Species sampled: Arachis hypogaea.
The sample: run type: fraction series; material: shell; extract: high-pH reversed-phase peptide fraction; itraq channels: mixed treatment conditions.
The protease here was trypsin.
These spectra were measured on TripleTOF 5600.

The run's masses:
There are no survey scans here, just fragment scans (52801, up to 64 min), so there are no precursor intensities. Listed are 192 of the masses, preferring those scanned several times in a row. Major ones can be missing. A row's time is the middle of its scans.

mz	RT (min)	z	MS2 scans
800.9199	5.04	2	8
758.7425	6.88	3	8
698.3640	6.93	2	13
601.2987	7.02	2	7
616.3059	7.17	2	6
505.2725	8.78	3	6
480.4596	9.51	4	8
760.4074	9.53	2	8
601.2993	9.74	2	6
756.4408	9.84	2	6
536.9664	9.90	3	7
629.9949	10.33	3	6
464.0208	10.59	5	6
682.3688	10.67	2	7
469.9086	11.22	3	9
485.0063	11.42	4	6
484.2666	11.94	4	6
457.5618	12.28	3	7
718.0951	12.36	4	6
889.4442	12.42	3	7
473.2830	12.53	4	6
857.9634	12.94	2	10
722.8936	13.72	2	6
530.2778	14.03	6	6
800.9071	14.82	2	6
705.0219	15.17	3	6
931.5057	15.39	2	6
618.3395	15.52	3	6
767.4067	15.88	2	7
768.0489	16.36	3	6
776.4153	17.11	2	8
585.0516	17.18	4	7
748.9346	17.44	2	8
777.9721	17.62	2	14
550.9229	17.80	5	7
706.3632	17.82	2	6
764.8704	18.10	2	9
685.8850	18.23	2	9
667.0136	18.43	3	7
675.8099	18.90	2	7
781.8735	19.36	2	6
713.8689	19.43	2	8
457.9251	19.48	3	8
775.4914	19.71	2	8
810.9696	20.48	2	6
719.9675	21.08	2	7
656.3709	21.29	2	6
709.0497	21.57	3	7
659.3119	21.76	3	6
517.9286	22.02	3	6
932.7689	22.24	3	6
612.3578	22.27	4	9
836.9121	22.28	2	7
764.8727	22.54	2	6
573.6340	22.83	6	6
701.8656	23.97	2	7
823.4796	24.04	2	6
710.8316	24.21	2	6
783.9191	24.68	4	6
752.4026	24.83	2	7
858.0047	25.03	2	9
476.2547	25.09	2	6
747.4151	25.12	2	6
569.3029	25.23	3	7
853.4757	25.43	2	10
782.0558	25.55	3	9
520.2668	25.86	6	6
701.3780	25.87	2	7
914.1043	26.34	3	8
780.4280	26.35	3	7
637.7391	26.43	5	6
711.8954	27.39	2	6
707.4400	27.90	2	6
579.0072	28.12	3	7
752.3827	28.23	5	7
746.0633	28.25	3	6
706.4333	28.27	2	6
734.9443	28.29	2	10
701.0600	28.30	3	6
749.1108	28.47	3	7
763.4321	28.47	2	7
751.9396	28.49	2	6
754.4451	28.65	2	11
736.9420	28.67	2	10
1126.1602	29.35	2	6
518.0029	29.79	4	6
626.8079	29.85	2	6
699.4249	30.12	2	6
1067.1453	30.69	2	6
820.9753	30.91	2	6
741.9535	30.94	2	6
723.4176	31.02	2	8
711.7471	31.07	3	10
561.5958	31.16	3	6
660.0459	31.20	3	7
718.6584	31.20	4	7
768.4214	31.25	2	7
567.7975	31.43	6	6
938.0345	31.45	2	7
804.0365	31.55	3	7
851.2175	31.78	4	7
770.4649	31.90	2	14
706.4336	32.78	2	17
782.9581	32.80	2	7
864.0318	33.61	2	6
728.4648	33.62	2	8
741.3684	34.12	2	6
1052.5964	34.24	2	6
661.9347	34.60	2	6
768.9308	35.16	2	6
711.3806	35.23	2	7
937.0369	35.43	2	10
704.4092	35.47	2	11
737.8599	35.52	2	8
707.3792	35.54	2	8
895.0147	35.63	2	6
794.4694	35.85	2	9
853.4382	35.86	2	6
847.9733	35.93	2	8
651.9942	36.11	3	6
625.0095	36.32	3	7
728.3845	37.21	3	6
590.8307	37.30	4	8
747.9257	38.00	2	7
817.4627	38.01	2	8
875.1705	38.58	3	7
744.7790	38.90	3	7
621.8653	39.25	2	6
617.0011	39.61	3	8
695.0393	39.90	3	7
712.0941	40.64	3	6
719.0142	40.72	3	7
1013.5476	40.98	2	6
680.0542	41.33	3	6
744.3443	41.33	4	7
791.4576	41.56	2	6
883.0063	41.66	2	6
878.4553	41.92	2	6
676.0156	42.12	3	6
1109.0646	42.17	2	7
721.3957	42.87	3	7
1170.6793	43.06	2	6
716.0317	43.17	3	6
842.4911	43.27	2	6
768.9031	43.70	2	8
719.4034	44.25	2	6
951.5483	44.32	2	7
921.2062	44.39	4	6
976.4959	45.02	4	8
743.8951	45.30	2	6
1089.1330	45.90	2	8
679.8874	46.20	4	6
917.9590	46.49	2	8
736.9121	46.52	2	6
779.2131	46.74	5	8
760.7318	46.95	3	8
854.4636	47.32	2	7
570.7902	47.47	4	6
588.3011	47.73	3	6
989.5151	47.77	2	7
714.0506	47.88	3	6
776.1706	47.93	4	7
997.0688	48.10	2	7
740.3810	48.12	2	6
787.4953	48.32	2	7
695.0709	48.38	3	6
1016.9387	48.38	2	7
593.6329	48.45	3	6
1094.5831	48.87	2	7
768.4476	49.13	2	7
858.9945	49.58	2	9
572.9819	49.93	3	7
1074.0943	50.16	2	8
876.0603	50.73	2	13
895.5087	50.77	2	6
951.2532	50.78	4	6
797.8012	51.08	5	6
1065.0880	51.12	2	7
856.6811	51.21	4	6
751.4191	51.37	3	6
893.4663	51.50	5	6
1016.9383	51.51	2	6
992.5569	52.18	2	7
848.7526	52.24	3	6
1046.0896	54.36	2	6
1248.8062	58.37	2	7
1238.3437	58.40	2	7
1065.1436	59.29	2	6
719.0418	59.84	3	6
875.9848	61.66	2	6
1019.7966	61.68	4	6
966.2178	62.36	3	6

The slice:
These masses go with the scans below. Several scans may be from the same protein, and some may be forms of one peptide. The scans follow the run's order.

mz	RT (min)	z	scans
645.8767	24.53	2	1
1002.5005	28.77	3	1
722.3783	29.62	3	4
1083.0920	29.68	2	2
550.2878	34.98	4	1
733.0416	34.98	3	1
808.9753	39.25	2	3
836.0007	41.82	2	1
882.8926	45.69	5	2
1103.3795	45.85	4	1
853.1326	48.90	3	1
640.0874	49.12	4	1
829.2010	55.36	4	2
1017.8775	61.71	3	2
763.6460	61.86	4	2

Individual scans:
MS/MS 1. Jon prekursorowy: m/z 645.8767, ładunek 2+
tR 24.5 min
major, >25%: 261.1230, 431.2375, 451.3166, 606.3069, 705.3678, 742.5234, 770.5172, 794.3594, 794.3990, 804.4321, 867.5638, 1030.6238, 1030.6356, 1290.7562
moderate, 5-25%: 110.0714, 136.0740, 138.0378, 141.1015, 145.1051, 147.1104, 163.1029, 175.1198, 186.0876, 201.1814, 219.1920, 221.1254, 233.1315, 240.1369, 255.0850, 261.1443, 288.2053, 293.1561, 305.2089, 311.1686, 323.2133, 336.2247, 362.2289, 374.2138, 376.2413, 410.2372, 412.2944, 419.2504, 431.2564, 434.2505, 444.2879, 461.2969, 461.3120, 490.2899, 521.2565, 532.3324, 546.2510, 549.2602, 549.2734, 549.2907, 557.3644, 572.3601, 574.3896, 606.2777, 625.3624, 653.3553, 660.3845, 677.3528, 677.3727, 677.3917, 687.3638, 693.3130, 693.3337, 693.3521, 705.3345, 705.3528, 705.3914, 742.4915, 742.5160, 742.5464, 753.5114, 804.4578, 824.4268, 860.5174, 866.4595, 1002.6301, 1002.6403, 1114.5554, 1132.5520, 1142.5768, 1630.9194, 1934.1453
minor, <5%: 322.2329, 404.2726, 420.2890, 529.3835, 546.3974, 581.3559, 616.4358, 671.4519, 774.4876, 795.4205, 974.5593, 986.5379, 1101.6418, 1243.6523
Potential peptides:
- [iTRAQ8plex]-RIPVPYIE (confidence 99%)
What each peak is:
770.5172  b(4)
1030.6356  b(6)
742.5234  a(4)
867.5638  b(5)
572.3601  b(7)^2+
136.0740  immonium Y
557.3644  b(2)-17
261.1443  y(2)
521.2565  y(4)
1002.6403  a(6)
305.2089  intact tag
461.3120  b(1)
574.3896  b(2)
546.3974  a(2)
671.4519  b(3)

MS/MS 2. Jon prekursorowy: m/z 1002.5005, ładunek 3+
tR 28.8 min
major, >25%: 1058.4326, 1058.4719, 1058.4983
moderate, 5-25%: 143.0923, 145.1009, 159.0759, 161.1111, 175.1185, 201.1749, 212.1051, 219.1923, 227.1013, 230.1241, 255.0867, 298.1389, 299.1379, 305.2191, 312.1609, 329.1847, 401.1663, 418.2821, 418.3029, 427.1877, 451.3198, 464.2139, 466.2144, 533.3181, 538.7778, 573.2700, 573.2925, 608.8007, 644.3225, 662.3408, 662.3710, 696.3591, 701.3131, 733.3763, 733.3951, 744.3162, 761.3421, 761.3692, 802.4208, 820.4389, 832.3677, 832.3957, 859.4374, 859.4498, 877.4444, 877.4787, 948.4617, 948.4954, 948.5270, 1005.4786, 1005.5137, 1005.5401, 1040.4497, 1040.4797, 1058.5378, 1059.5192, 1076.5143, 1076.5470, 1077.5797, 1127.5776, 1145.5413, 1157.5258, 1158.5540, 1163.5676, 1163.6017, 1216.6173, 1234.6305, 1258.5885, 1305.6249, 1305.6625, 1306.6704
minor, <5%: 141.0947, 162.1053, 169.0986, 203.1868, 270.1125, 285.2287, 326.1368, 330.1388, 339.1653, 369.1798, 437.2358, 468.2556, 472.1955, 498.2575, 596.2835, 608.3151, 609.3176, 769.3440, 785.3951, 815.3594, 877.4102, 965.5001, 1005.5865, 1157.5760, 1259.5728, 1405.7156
Potential peptides:
- [iTRAQ8plex]-IDEASGAGASAAVDDLTVPEAPAESSDR (confidence 99%)
What each peak is:
1058.4719  y(10)
533.3181  b(2)
733.3951  b(4)
761.3421  y(7)
175.1185  y(1)
464.2139  y(4)
1005.5137  b(8)
948.4954  b(7)
418.3029  b(1)
1258.5885  y(12)
662.3710  b(3)
298.1389  int. PEA
859.4498  b(6)-18
227.1013  int. PE
820.4389  b(5)
1076.5470  b(9)
1216.6173  b(11)-18
1157.5258  y(11)
1306.6704  b(12) isotope
1163.5676  b(10)
832.3677  y(8)
877.4444  b(6)
1305.6625  b(12)
1040.4497  y(10)-18
1058.5378  b(9)-18
1234.6305  b(11)
159.0759  int. AS
401.1663  int. AVDD
802.4208  b(5)-18
744.3162  y(7)-17
815.3594  y(8)-17
169.0986  int. AP
877.4102  y(17)-18^2+

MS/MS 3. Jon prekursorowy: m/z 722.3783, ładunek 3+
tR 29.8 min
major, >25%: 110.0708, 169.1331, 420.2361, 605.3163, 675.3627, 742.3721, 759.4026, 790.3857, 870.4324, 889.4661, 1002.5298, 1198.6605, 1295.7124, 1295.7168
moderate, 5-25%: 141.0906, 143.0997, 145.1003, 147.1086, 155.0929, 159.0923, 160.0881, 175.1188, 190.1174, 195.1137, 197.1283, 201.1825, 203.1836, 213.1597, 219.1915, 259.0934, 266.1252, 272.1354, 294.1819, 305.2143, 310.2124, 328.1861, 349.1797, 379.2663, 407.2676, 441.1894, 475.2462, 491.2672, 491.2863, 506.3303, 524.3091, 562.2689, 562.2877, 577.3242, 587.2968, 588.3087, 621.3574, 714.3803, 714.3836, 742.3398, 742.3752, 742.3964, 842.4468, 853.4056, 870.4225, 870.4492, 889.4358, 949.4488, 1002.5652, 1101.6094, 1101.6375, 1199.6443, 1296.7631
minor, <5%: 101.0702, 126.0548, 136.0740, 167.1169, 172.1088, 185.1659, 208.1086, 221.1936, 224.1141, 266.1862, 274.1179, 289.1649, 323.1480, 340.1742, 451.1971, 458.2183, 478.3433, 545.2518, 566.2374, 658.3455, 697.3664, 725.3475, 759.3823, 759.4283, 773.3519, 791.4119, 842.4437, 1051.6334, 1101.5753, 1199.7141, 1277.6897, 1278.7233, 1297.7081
Potential peptides:
- [iTRAQ8plex]-N[Deamidated]ANHQPPVLVDLSWNR (confidence 99%)
What each peak is:
675.3627  y(5)
605.3163  b(3)
420.2361  b(1)
110.0708  immonium H
1198.6605  y(10)
1295.7124  y(11)
1002.5298  y(8)
790.3857  y(6)
169.1331  int. PV-28
889.4661  y(7)
870.4324  b(5)
197.1283  int. PV
742.3752  b(4)
294.1819  int. PPV
407.2676  int. PPVL
310.2124  int. PVL
491.2672  b(2)
159.0923  immonium W
1101.6094  y(9)
621.3574  int. PPVLVD
175.1188  y(1)
714.3836  a(4)
272.1354  y(2)-17
305.2143  intact tag
524.3091  int. PVLVD
562.2689  y(4)
577.3242  a(3)
328.1861  int. LVD
853.4056  b(5)-17
195.1137  int. PP
506.3303  int. PPVLV
266.1252  int. HQ
213.1597  int. VL
475.2462  y(3)
842.4437  a(5)
545.2518  y(4)-17
101.0702  immonium Q
274.1179  int. SW
1277.6897  y(11)-18
185.1659  int. VL-28
289.1649  y(2)
167.1169  int. PP-28
323.1480  int. ANH
458.2183  y(3)-17
725.3475  b(4)-17
773.3519  y(6)-17

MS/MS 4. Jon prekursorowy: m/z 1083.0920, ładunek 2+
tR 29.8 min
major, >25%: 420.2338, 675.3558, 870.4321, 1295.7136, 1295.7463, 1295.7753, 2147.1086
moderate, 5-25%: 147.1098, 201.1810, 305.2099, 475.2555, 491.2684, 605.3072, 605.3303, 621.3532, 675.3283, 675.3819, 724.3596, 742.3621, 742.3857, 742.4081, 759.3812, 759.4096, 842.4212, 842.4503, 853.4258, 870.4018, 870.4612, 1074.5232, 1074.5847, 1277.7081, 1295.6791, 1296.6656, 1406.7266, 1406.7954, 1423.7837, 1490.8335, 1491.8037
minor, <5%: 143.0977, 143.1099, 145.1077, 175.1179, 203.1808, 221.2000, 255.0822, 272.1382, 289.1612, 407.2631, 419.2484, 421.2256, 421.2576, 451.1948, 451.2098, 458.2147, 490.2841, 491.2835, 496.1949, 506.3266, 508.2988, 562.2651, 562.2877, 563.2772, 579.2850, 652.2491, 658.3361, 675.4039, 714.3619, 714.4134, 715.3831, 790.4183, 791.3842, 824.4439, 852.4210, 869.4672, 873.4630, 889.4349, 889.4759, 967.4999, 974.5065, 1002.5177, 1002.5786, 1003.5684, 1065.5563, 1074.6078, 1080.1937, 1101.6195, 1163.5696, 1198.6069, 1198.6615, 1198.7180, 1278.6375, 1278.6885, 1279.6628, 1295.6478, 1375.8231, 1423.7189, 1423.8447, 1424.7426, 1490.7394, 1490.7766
The same neutral mass as scan 3, at another charge and at about the same time. Shared peaks include scan 3's y(1), y(2), y(4), y(5), y(8), y(9), y(10) and y(11).
Potential peptides:
- [iTRAQ8plex]-N[Deamidated]ANHQPPVLVDLSWNR (confidence 90%)
What each peak is:
1295.7136  y(11)
420.2338  b(1)
675.3558  y(5)
870.4321  b(5)
742.3857  b(4)
1277.7081  y(11)-18
305.2099  intact tag
1423.7837  y(12)
605.3303  b(3)
1406.7266  y(12)-17
853.4258  b(5)-17
724.3596  b(4)-18
175.1179  y(1)
491.2835  b(2)
1198.6615  y(10)
407.2631  int. PPVL
967.4999  b(6)
458.2147  y(3)-17
272.1382  y(2)-17
873.4630  y(15)^2+
1002.5177  y(8)
1490.7766  b(11)
562.2651  y(4)
1101.6195  y(9)
889.4349  y(7)
658.3361  y(5)-17
1278.6885  y(11)-17
852.4210  b(5)-18
289.1612  y(2)

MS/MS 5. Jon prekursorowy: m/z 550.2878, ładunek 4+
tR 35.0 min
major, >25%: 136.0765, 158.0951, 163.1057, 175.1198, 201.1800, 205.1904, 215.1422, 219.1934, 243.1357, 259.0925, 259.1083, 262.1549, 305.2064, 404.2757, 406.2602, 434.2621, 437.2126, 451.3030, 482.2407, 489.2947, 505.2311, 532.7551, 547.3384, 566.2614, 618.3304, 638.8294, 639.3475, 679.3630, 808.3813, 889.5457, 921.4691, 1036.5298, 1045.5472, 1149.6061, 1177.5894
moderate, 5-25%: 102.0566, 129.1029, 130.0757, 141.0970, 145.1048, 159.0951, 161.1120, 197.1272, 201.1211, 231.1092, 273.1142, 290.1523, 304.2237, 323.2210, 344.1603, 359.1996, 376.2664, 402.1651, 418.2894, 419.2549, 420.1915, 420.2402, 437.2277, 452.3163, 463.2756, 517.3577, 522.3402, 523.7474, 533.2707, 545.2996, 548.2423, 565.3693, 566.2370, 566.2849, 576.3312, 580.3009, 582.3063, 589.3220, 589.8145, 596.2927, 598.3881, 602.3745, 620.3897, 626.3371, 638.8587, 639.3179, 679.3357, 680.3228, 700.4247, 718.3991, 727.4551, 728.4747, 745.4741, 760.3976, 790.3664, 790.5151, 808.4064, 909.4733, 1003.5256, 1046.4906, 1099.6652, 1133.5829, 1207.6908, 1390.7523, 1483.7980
Potential peptides:
- [iTRAQ8plex]-DEREETLVLEIEFDR with an M+1 precursor (confidence 99%)
What each peak is:
1177.5894  b(7)
175.1198  y(1)
566.2614  y(4)
532.7551  b(6)^2+
437.2126  y(3)
808.3813  y(6)
638.8294  b(8)^2+
921.4691  y(7)
505.2311  int. IEFD
482.2407  b(5)^2+
158.0951  y(1)-17
1149.6061  a(7)
420.2402  b(1)
273.1142  y(2)-17
790.3664  y(6)-18
420.1915  y(3)-17
523.7474  b(6)-18^2+
1003.5256  y(8)-17
580.3009  b(7)-18^2+
679.3357  y(5)
548.2423  y(4)-18
1046.4906  b(6)-18

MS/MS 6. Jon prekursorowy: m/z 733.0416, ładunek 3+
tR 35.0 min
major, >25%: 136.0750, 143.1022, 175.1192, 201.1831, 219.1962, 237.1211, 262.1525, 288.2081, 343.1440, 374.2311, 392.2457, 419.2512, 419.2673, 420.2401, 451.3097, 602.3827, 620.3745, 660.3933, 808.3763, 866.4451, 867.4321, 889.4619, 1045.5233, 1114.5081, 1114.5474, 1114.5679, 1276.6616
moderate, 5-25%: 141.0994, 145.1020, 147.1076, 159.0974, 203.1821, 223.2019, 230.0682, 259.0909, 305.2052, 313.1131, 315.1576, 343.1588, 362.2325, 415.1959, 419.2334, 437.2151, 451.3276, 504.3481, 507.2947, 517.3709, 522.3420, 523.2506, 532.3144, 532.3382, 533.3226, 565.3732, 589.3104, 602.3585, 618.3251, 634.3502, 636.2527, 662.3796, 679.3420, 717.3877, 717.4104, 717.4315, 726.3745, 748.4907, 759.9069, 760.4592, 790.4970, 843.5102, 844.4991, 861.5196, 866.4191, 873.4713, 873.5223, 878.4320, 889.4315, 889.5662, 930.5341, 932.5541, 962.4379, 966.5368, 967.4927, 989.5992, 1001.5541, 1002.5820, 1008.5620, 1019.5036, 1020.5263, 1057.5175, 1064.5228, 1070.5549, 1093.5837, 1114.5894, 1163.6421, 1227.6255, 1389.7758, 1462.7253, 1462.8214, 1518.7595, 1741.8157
Potential peptides:
- [iTRAQ8plex]-DEREETLVLEIEFDR (confidence 99%)
What each peak is:
175.1192  y(1)
392.2457  a(1)
420.2401  b(1)
889.4619  y(14)^2+
808.3763  y(6)
1276.6616  b(8)
679.3420  y(5)
1020.5263  y(8)
437.2151  y(3)
1389.7758  b(9)
589.3104  b(7)^2+
759.9069  b(10)^2+
1064.5228  b(6)

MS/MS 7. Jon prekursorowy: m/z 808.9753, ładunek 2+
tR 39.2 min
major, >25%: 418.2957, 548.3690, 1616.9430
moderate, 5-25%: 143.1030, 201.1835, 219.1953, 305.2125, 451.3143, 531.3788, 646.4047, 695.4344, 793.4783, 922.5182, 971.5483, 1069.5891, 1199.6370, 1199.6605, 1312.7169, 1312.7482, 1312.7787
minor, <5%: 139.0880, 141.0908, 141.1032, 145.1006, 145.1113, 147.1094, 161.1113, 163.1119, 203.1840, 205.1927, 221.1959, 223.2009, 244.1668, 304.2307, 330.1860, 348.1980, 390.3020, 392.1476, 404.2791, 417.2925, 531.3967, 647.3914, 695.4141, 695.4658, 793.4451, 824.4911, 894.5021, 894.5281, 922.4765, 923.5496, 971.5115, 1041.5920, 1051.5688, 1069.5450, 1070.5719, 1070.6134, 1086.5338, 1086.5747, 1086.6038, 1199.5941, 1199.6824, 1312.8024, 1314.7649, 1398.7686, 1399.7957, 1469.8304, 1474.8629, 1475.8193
Potential peptides:
- [iTRAQ8plex]-IIDFEFPK[iTRAQ8plex] (confidence 99%)
What each peak is:
1616.9430  prec
418.2957  b(1)
548.3690  y(2)
646.4047  b(3)
922.5182  b(5)
1069.5891  b(6)
1199.6605  y(7)
305.2125  intact tag
971.5483  y(5)
531.3788  b(2)
695.4344  y(3)
451.3143  y(1)
793.4783  b(4)
390.3020  a(1)
1086.5747  y(6)
1069.5450  y(6)-17
1051.5688  b(6)-18
1041.5920  a(6)
392.1476  int. DFE

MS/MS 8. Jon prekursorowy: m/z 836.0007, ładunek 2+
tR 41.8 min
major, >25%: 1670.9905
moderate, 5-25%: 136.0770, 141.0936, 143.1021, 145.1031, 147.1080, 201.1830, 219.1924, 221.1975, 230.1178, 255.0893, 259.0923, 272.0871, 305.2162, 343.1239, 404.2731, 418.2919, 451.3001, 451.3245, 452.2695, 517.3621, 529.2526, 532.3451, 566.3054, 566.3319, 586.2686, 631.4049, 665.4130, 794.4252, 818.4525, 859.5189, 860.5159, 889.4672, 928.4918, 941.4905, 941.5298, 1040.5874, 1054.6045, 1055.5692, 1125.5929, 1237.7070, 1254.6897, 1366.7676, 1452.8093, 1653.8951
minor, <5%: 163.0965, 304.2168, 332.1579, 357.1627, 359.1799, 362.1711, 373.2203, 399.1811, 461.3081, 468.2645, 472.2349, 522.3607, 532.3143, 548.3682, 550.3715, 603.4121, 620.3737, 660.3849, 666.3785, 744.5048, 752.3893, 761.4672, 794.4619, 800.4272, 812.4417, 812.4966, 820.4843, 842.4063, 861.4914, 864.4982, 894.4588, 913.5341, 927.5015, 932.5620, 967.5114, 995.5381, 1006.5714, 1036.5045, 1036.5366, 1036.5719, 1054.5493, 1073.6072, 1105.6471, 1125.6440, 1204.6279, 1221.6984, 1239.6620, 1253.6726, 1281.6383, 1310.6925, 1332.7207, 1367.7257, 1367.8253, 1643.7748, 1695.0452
Potential peptides:
- [iTRAQ8plex]-LNVLDFVDK[iTRAQ8plex] (confidence 90%)
What each peak is:
1670.9905  prec
418.2919  b(1)
451.3245  y(1)
532.3451  b(2)
860.5159  b(5) isotope
665.4130  y(3)
859.5189  b(5)
631.4049  b(3)
1040.5874  y(6)
1105.6471  b(7)
812.4966  y(4)
1006.5714  b(6)
927.5015  y(5)
744.5048  b(4)
603.4121  a(3)
794.4619  y(4)-18

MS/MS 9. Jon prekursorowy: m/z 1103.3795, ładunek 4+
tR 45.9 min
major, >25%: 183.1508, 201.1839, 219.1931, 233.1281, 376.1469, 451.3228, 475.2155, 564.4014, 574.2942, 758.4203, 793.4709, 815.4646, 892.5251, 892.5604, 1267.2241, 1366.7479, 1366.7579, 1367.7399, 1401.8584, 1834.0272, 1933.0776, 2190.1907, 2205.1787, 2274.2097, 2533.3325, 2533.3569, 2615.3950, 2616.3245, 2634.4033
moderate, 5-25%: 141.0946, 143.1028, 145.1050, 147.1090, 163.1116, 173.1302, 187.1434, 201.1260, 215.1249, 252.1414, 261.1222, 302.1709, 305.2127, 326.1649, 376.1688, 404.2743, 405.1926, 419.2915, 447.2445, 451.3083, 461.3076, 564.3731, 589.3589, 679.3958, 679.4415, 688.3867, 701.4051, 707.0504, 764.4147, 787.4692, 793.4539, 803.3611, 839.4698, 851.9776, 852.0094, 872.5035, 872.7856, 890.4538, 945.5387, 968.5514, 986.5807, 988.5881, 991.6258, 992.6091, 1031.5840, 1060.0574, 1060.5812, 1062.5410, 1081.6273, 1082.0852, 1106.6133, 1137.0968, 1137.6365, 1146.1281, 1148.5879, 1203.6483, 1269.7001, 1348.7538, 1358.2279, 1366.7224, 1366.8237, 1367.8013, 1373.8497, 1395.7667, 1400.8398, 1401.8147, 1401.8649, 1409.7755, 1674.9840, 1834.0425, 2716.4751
Potential peptides:
- [iTRAQ8plex]-RQPEGPK[iTRAQ8plex]PGFMVEGATLETVTPIPYDVVNDLK[iTRAQ8plex] (confidence 99%)
What each peak is:
376.1469  int. PYD
793.4709  y(4)
451.3228  y(1)
564.4014  y(2)
2533.3569  b(18)
1401.8584  b(7)
1367.7399  y(9) isotope
2190.1907  b(15)
1933.0776  b(12)
2274.2097  b(16)-17
475.2155  int. PYDV
892.5251  y(5)
1366.7479  y(9)
2634.4033  b(19)
815.4646  b(4)
1834.0272  b(11)
679.4415  y(3)
764.4147  b(16)^3+
305.2127  intact tag
461.3076  b(1)
1031.5840  b(13)^2+
1146.1281  b(16)^2+
1060.5812  y(16)^2+
1269.7001  y(8)
707.0504  b(14)^3+
1373.8497  a(7)
852.0094  b(10)^2+
872.5035  b(5)
787.4692  a(4)
1348.7538  y(9)-18
302.1709  int. TVT
1358.2279  b(20)-18^2+
2716.4751  b(20)-17
839.4698  y(12)^2+
991.6258  y(6)
1137.6365  y(18)-18^2+

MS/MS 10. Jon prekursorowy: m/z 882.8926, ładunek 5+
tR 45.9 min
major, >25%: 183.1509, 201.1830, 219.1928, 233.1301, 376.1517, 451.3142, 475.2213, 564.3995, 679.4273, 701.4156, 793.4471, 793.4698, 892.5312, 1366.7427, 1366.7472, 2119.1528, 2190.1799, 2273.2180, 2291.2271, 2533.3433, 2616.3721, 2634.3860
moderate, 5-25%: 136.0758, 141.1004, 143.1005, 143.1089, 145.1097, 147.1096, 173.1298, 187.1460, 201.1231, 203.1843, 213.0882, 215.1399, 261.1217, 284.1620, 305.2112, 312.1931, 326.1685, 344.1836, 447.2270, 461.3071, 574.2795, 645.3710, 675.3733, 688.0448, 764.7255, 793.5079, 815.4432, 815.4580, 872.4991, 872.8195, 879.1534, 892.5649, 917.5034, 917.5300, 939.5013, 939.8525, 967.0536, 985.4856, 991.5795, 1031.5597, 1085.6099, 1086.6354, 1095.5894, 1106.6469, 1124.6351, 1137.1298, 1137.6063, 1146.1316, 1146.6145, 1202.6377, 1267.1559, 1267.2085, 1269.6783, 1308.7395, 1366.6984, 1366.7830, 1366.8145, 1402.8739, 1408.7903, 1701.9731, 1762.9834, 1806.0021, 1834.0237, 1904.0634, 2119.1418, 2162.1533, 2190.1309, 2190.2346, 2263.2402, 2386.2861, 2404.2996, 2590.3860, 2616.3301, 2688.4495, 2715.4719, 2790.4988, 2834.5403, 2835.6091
The same neutral mass as scan 9, in a different charge state and at about the same time. Recurring here: scan 9's b(19), y(1), y(2), y(3), y(4), y(5), y(8) and y(9).
Potential peptides:
- [iTRAQ8plex]-RQPEGPK[iTRAQ8plex]PGFMVEGATLETVTPIPYDVVNDLK[iTRAQ8plex] (confidence 99%)
What each peak is:
2273.2180  b(16)-18
2616.3721  b(19)-18
2291.2271  b(16)
2533.3433  b(18)
451.3142  y(1)
564.3995  y(2)
793.4698  y(4)
1366.7472  y(9)
2190.1799  b(15)
2119.1528  b(14)
892.5312  y(5)
2634.3860  b(19)
701.4156  b(7)^2+
679.4273  y(3)
1137.1298  b(16)-18^2+
2715.4719  b(20)-18
305.2112  intact tag
2404.2996  b(17)
1146.1316  b(16)^2+
2386.2861  b(17)-18
1031.5597  b(13)^2+
2834.5403  b(21)
261.1217  int. PY
201.1231  int. TV
1095.5894  b(15)^2+
1834.0237  b(11)
1267.2085  b(18)^2+
688.0448  b(13)^3+
872.4991  b(5)
1137.6063  b(16)-17^2+
967.0536  b(12)^2+
1146.6145  y(18)^2+
1202.6377  b(17)^2+
675.3733  y(9)-17^2+
1408.7903  b(21)-18^2+
2263.2402  a(16)
574.2795  int. PYDVV
917.5034  b(11)^2+
1269.6783  y(8)
815.4580  b(4)
461.3071  b(1)
136.0758  immonium Y
1106.6469  y(7)

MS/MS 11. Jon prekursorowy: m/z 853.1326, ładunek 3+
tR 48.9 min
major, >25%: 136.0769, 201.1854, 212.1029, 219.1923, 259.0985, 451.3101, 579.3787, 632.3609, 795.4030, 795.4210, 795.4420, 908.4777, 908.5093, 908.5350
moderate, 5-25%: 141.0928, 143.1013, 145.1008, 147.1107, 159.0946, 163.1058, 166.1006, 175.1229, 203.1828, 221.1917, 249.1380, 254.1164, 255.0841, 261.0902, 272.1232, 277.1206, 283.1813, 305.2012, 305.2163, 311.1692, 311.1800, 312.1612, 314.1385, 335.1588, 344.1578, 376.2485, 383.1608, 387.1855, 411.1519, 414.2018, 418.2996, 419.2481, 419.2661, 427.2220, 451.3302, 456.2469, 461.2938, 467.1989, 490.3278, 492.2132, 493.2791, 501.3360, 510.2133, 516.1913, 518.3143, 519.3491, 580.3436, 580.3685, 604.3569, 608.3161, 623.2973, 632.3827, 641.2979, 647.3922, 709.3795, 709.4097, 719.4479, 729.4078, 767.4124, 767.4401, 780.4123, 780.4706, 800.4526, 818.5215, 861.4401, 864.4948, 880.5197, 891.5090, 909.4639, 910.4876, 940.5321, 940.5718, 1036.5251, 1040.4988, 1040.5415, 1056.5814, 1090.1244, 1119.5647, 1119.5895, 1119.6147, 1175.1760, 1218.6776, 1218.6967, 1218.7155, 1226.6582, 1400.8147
Potential peptides:
- [iTRAQ8plex]-NVNYLPNVLSVMEAEEK[iTRAQ8plex] (confidence 99%)
What each peak is:
908.5093  b(5)
451.3101  y(1)
632.3609  b(3)
136.0769  immonium Y
795.4210  b(4)
518.3143  b(2)
311.1692  int. PNV
419.2481  b(1)
1119.6147  b(7)
709.4097  y(3)
880.5197  a(5)
909.4639  y(5)
1040.5415  y(6)
580.3685  y(2)
604.3569  a(3)
1218.6776  b(8)
490.3278  a(2)

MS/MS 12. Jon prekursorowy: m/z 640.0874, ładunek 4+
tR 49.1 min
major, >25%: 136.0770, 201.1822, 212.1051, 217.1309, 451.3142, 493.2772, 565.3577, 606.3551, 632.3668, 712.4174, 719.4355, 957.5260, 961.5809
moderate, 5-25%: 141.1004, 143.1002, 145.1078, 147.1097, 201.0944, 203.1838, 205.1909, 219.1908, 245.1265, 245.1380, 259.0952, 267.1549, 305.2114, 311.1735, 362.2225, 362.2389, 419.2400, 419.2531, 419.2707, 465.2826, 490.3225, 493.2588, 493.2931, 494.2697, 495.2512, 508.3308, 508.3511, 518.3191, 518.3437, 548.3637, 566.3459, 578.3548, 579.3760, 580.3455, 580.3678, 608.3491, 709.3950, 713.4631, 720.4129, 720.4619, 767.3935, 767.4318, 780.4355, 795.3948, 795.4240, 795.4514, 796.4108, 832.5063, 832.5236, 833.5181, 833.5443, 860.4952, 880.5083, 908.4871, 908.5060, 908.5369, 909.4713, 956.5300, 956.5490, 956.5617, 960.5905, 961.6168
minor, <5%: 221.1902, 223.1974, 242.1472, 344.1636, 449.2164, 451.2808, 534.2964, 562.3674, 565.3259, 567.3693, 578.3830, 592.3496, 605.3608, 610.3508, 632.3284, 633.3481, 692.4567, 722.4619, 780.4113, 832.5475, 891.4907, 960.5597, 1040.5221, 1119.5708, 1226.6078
Same neutral mass as scan 11, at another charge and at about the same time. Shared peaks include that scan's b(2), b(3), b(4), b(5), y(1), y(3), y(5) and y(6).
Potential peptides:
- [iTRAQ8plex]-NVNYLPNVLSVMEAEEK[iTRAQ8plex] (confidence 99%)
What each peak is:
632.3668  b(3)
451.3142  y(1)
136.0770  immonium Y
419.2531  b(1)
795.4240  b(4)
518.3191  b(2)
908.5060  b(5)
305.2114  intact tag
767.4318  a(4)
580.3455  y(2)
709.3950  y(3)
490.3225  a(2)
909.4713  y(5)
780.4355  y(4)
880.5083  a(5)
891.4907  b(5)-17
1226.6078  y(8)
1040.5221  y(6)
Likely co-fragmented peptide: [iTRAQ8plex]-GMILIQPFFGGK[iTRAQ8plex] (3+), giving y(3) 565.3577, b(3) 606.3551, b(4) 719.4355, b(5) 832.5236, y(6) 956.5490

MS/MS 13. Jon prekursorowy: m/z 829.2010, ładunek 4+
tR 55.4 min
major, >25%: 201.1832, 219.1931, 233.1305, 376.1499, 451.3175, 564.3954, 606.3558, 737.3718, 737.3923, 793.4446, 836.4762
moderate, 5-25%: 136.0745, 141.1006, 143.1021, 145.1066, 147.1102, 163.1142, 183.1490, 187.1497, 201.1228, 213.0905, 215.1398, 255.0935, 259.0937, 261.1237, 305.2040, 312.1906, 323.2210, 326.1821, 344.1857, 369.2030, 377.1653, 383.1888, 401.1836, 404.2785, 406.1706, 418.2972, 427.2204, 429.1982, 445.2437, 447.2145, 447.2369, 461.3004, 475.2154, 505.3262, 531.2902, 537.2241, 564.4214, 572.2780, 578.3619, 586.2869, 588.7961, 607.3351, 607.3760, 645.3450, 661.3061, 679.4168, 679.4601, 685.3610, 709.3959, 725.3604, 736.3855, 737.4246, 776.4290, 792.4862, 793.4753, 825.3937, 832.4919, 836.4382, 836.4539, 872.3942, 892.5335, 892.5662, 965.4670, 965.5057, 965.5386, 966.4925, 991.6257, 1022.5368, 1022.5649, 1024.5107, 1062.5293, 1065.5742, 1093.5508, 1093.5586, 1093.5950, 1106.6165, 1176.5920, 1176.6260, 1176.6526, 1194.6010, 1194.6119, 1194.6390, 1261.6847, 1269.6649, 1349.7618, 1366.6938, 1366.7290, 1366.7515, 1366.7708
Relative to scan 10, the neutral mass is about 1096.65 Da lighter. The peaks in common include scan 10's y(1), y(2), y(3), y(4), y(5) and y(9).
Potential peptides:
- [iTRAQ8plex]-PGFMVEGATLETVTPIPYDVVNDLK[iTRAQ8plex] (confidence 99%)
What each peak is:
451.3175  y(1)
376.1499  int. PYD
737.3923  b(4)
606.3558  b(3)
564.3954  y(2)
1093.5586  b(8)
475.2154  int. PYDV
1366.7515  y(9)
1022.5368  b(7)
965.5057  b(6)
1176.5920  b(9)-18
136.0745  immonium Y
991.6257  y(6)
578.3619  a(3)
892.5335  y(5)
312.1906  int. TPI
793.4753  y(4)
1194.6119  b(9)
586.2869  int. PIPYD
709.3959  a(4)
836.4539  b(5)
1065.5742  a(8)
1106.6165  y(7)
679.4168  y(3)

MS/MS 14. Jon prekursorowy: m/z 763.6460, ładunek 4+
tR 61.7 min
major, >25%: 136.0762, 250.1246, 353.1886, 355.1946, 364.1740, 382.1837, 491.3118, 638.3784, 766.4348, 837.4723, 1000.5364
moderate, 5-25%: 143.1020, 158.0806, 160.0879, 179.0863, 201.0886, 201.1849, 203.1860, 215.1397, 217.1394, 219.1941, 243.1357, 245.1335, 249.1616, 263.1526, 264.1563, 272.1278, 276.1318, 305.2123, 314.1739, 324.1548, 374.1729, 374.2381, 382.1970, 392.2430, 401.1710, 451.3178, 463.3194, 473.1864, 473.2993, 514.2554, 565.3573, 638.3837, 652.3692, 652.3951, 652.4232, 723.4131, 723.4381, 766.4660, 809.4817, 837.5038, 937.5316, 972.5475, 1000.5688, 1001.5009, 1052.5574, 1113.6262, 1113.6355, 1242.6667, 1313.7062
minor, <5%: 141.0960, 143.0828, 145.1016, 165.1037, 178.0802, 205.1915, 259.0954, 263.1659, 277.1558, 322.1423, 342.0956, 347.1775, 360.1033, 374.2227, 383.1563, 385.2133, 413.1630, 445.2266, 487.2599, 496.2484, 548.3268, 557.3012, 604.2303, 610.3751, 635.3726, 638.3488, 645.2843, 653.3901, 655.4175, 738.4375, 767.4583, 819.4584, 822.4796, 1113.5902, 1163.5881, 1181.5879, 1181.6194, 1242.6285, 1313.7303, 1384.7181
Potential peptides:
- [iTRAQ8plex]-SVFQAYIEAAEIMLEDDVASNK[iTRAQ8plex] (confidence 99%)
What each peak is:
837.4723  b(5)
1000.5364  b(6)
766.4348  b(4)
491.3118  b(2)
136.0762  immonium Y
652.3951  y(3)
243.1357  int. IE
723.4381  y(4)
451.3178  y(1)
201.0886  int. EA
392.2430  b(1)
565.3573  y(2)
473.2993  b(2)-18
245.1335  int. IM
1242.6667  b(8)
215.1397  int. IE-28
1313.7062  b(9)
1113.6262  b(7)
305.2123  intact tag
1052.5574  y(7)
473.1864  int. LEDD
638.3837  b(3)
463.3194  a(2)
972.5475  a(6)
374.1729  int. EIM
809.4817  a(5)
276.1318  int. FQ
937.5316  y(6)
249.1616  int. YI-28
360.1033  int. EDD
342.0956  int. EDD-18
143.0828  int. AA
610.3751  a(3)
1181.5879  y(8)
1384.7181  b(10)
487.2599  int. EIML
277.1558  int. YI
1163.5881  y(8)-18
548.3268  y(2)-17
819.4584  b(5)-18
635.3726  y(3)-17

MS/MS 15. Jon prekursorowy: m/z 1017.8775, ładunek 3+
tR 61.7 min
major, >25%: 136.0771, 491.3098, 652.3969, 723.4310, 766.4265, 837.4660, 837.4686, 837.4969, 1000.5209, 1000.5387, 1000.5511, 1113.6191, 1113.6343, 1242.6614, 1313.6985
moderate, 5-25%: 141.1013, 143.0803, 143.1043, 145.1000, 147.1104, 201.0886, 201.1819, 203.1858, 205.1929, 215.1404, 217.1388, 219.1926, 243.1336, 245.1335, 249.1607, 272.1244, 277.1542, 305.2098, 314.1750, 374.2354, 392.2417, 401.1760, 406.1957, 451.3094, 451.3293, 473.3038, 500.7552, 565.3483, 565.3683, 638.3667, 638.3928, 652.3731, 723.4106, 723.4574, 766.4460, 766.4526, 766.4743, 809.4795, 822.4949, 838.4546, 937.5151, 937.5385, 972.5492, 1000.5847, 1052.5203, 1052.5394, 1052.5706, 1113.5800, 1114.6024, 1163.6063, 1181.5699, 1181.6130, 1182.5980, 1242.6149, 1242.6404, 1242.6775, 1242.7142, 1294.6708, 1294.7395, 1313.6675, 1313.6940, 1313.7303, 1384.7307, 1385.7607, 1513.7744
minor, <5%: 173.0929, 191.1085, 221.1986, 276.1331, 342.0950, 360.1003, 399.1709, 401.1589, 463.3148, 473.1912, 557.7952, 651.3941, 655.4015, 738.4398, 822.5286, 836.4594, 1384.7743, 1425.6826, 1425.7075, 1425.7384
Same neutral mass as scan 14, at another charge and at about the same time. Recurring here: that scan's b(10), y(1), y(2), y(3), y(4), y(6), y(7) and y(8).
Potential peptides:
- [iTRAQ8plex]-SVFQAYIEAAEIMLEDDVASNK[iTRAQ8plex] (confidence 99%)
What each peak is:
1242.6614  b(8)
1313.6985  b(9)
136.0771  immonium Y
1113.6191  b(7)
1000.5387  b(6)
652.3969  y(3)
837.4686  b(5)
491.3098  b(2)
723.4310  y(4)
1384.7307  b(10)
451.3094  y(1)
392.2417  b(1)
305.2098  intact tag
1181.6130  y(8)
638.3928  b(3)
272.1244  int. EAA
822.4949  y(5)
1294.6708  y(9)
473.3038  b(2)-18
1052.5394  y(7)
766.4460  b(4)
937.5151  y(6)
565.3683  y(2)
809.4795  a(5)
406.1957  int. YIE
1513.7744  b(11)
1425.7075  y(10)
463.3148  a(2)
360.1003  int. EDD
738.4398  a(4)

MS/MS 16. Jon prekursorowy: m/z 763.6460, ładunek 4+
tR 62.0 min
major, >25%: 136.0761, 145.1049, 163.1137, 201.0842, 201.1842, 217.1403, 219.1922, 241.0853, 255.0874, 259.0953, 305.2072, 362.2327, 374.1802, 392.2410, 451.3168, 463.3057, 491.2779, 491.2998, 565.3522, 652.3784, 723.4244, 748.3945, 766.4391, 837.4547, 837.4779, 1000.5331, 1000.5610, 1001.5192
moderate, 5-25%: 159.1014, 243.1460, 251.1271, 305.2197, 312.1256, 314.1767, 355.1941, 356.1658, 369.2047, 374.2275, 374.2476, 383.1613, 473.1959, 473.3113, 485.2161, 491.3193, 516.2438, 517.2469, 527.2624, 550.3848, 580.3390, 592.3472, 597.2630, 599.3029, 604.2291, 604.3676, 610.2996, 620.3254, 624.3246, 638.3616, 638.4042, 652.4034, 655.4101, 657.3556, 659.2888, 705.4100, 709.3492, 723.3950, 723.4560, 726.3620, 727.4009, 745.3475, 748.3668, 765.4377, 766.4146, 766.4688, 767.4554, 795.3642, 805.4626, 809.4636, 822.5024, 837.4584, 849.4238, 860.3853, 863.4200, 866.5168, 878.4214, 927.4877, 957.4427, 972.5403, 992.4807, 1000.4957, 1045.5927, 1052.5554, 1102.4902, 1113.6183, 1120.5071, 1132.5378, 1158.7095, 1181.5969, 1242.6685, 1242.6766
The same precursor as scan 14 and at about the same time. Shared peaks include scan 14's b(7), b(8), y(1), y(2), y(3), y(4), y(7) and y(8).
Potential peptides:
- [iTRAQ8plex]-SVFQAYIEAAEIMLEDDVASNK[iTRAQ8plex] (confidence 99%)
What each peak is:
136.0761  immonium Y
451.3168  y(1)
837.4779  b(5)
766.4391  b(4)
1000.5331  b(6)
392.2410  b(1)
723.4244  y(4)
565.3522  y(2)
652.4034  y(3)
491.3193  b(2)
1242.6685  b(8)
1113.6183  b(7)
473.3113  b(2)-18
1181.5969  y(8)
1052.5554  y(7)
822.5024  y(5)
705.4100  y(4)-18
972.5403  a(6)
805.4626  y(5)-17

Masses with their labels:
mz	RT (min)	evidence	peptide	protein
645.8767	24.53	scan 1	[iTRAQ8plex]-RIPVPYIE	aminodeoxychorismate lyase (A0A444Y468)
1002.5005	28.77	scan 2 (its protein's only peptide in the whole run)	[iTRAQ8plex]-IDEASGAGASAAVDDLTVPEAPAESSDR	TraB domain-containing protein (A0A445E0M5) (rests on one peptide)
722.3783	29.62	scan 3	[iTRAQ8plex]-N[Deamidated]ANHQPPVLVDLSWNR	Tyrosinase copper-binding domain-containing protein (A0A445DRA1)
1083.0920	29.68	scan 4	[iTRAQ8plex]-N[Deamidated]ANHQPPVLVDLSWNR	Tyrosinase copper-binding domain-containing protein (A0A445DRA1)
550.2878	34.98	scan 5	[iTRAQ8plex]-DEREETLVLEIEFDR with an M+1 precursor	Tyrosinase copper-binding domain-containing protein (A0A445DRA1)
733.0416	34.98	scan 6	[iTRAQ8plex]-DEREETLVLEIEFDR	Tyrosinase copper-binding domain-containing protein (A0A445DRA1)
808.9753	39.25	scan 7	[iTRAQ8plex]-IIDFEFPK[iTRAQ8plex]	Tyrosinase copper-binding domain-containing protein (A0A445DRA1)
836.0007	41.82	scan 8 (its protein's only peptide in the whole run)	[iTRAQ8plex]-LNVLDFVDK[iTRAQ8plex]	HRDC domain-containing protein (A0A445B1N3) (rests on one peptide)
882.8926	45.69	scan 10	[iTRAQ8plex]-RQPEGPK[iTRAQ8plex]PGFMVEGATLETVTPIPYDVVNDLK[iTRAQ8plex]	60S ribosomal protein (A0A444YI37)
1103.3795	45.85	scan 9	[iTRAQ8plex]-RQPEGPK[iTRAQ8plex]PGFMVEGATLETVTPIPYDVVNDLK[iTRAQ8plex]	60S ribosomal protein (A0A444YI37)
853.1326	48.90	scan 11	[iTRAQ8plex]-NVNYLPNVLSVMEAEEK[iTRAQ8plex]	aminodeoxychorismate lyase (A0A444Y468)
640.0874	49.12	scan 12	[iTRAQ8plex]-NVNYLPNVLSVMEAEEK[iTRAQ8plex]	aminodeoxychorismate lyase (A0A444Y468)
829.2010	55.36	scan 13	[iTRAQ8plex]-PGFMVEGATLETVTPIPYDVVNDLK[iTRAQ8plex]	60S ribosomal protein (A0A444YI37)
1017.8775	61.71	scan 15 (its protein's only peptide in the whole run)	[iTRAQ8plex]-SVFQAYIEAAEIMLEDDVASNK[iTRAQ8plex]	Methylthioribose-1-phosphate isomerase (A0A445C039) (rests on one peptide)
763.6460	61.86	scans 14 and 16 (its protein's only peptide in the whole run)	[iTRAQ8plex]-SVFQAYIEAAEIMLEDDVASNK[iTRAQ8plex]	Methylthioribose-1-phosphate isomerase (A0A445C039) (rests on one peptide)

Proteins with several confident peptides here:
- Scans 1, 11 and 12: 2 peptides of aminodeoxychorismate lyase (Ahy_B08g092532, A0A444Y468). These scans cover residues 198-214 and 342-349 of its 349 residues.
- Scans 3, 4, 5, 6 and 7: 3 peptides of Tyrosinase copper-binding domain-containing protein (Ahy_A03g011634, A0A445DRA1). These scans cover residues 113-120, 248-263 and 466-480 of its 571 residues.
- Scans 9, 10 and 13: 2 peptides of 60S ribosomal protein (Ahy_B06g080446, A0A444YI37). These scans cover residues 130-161 of its 232 residues.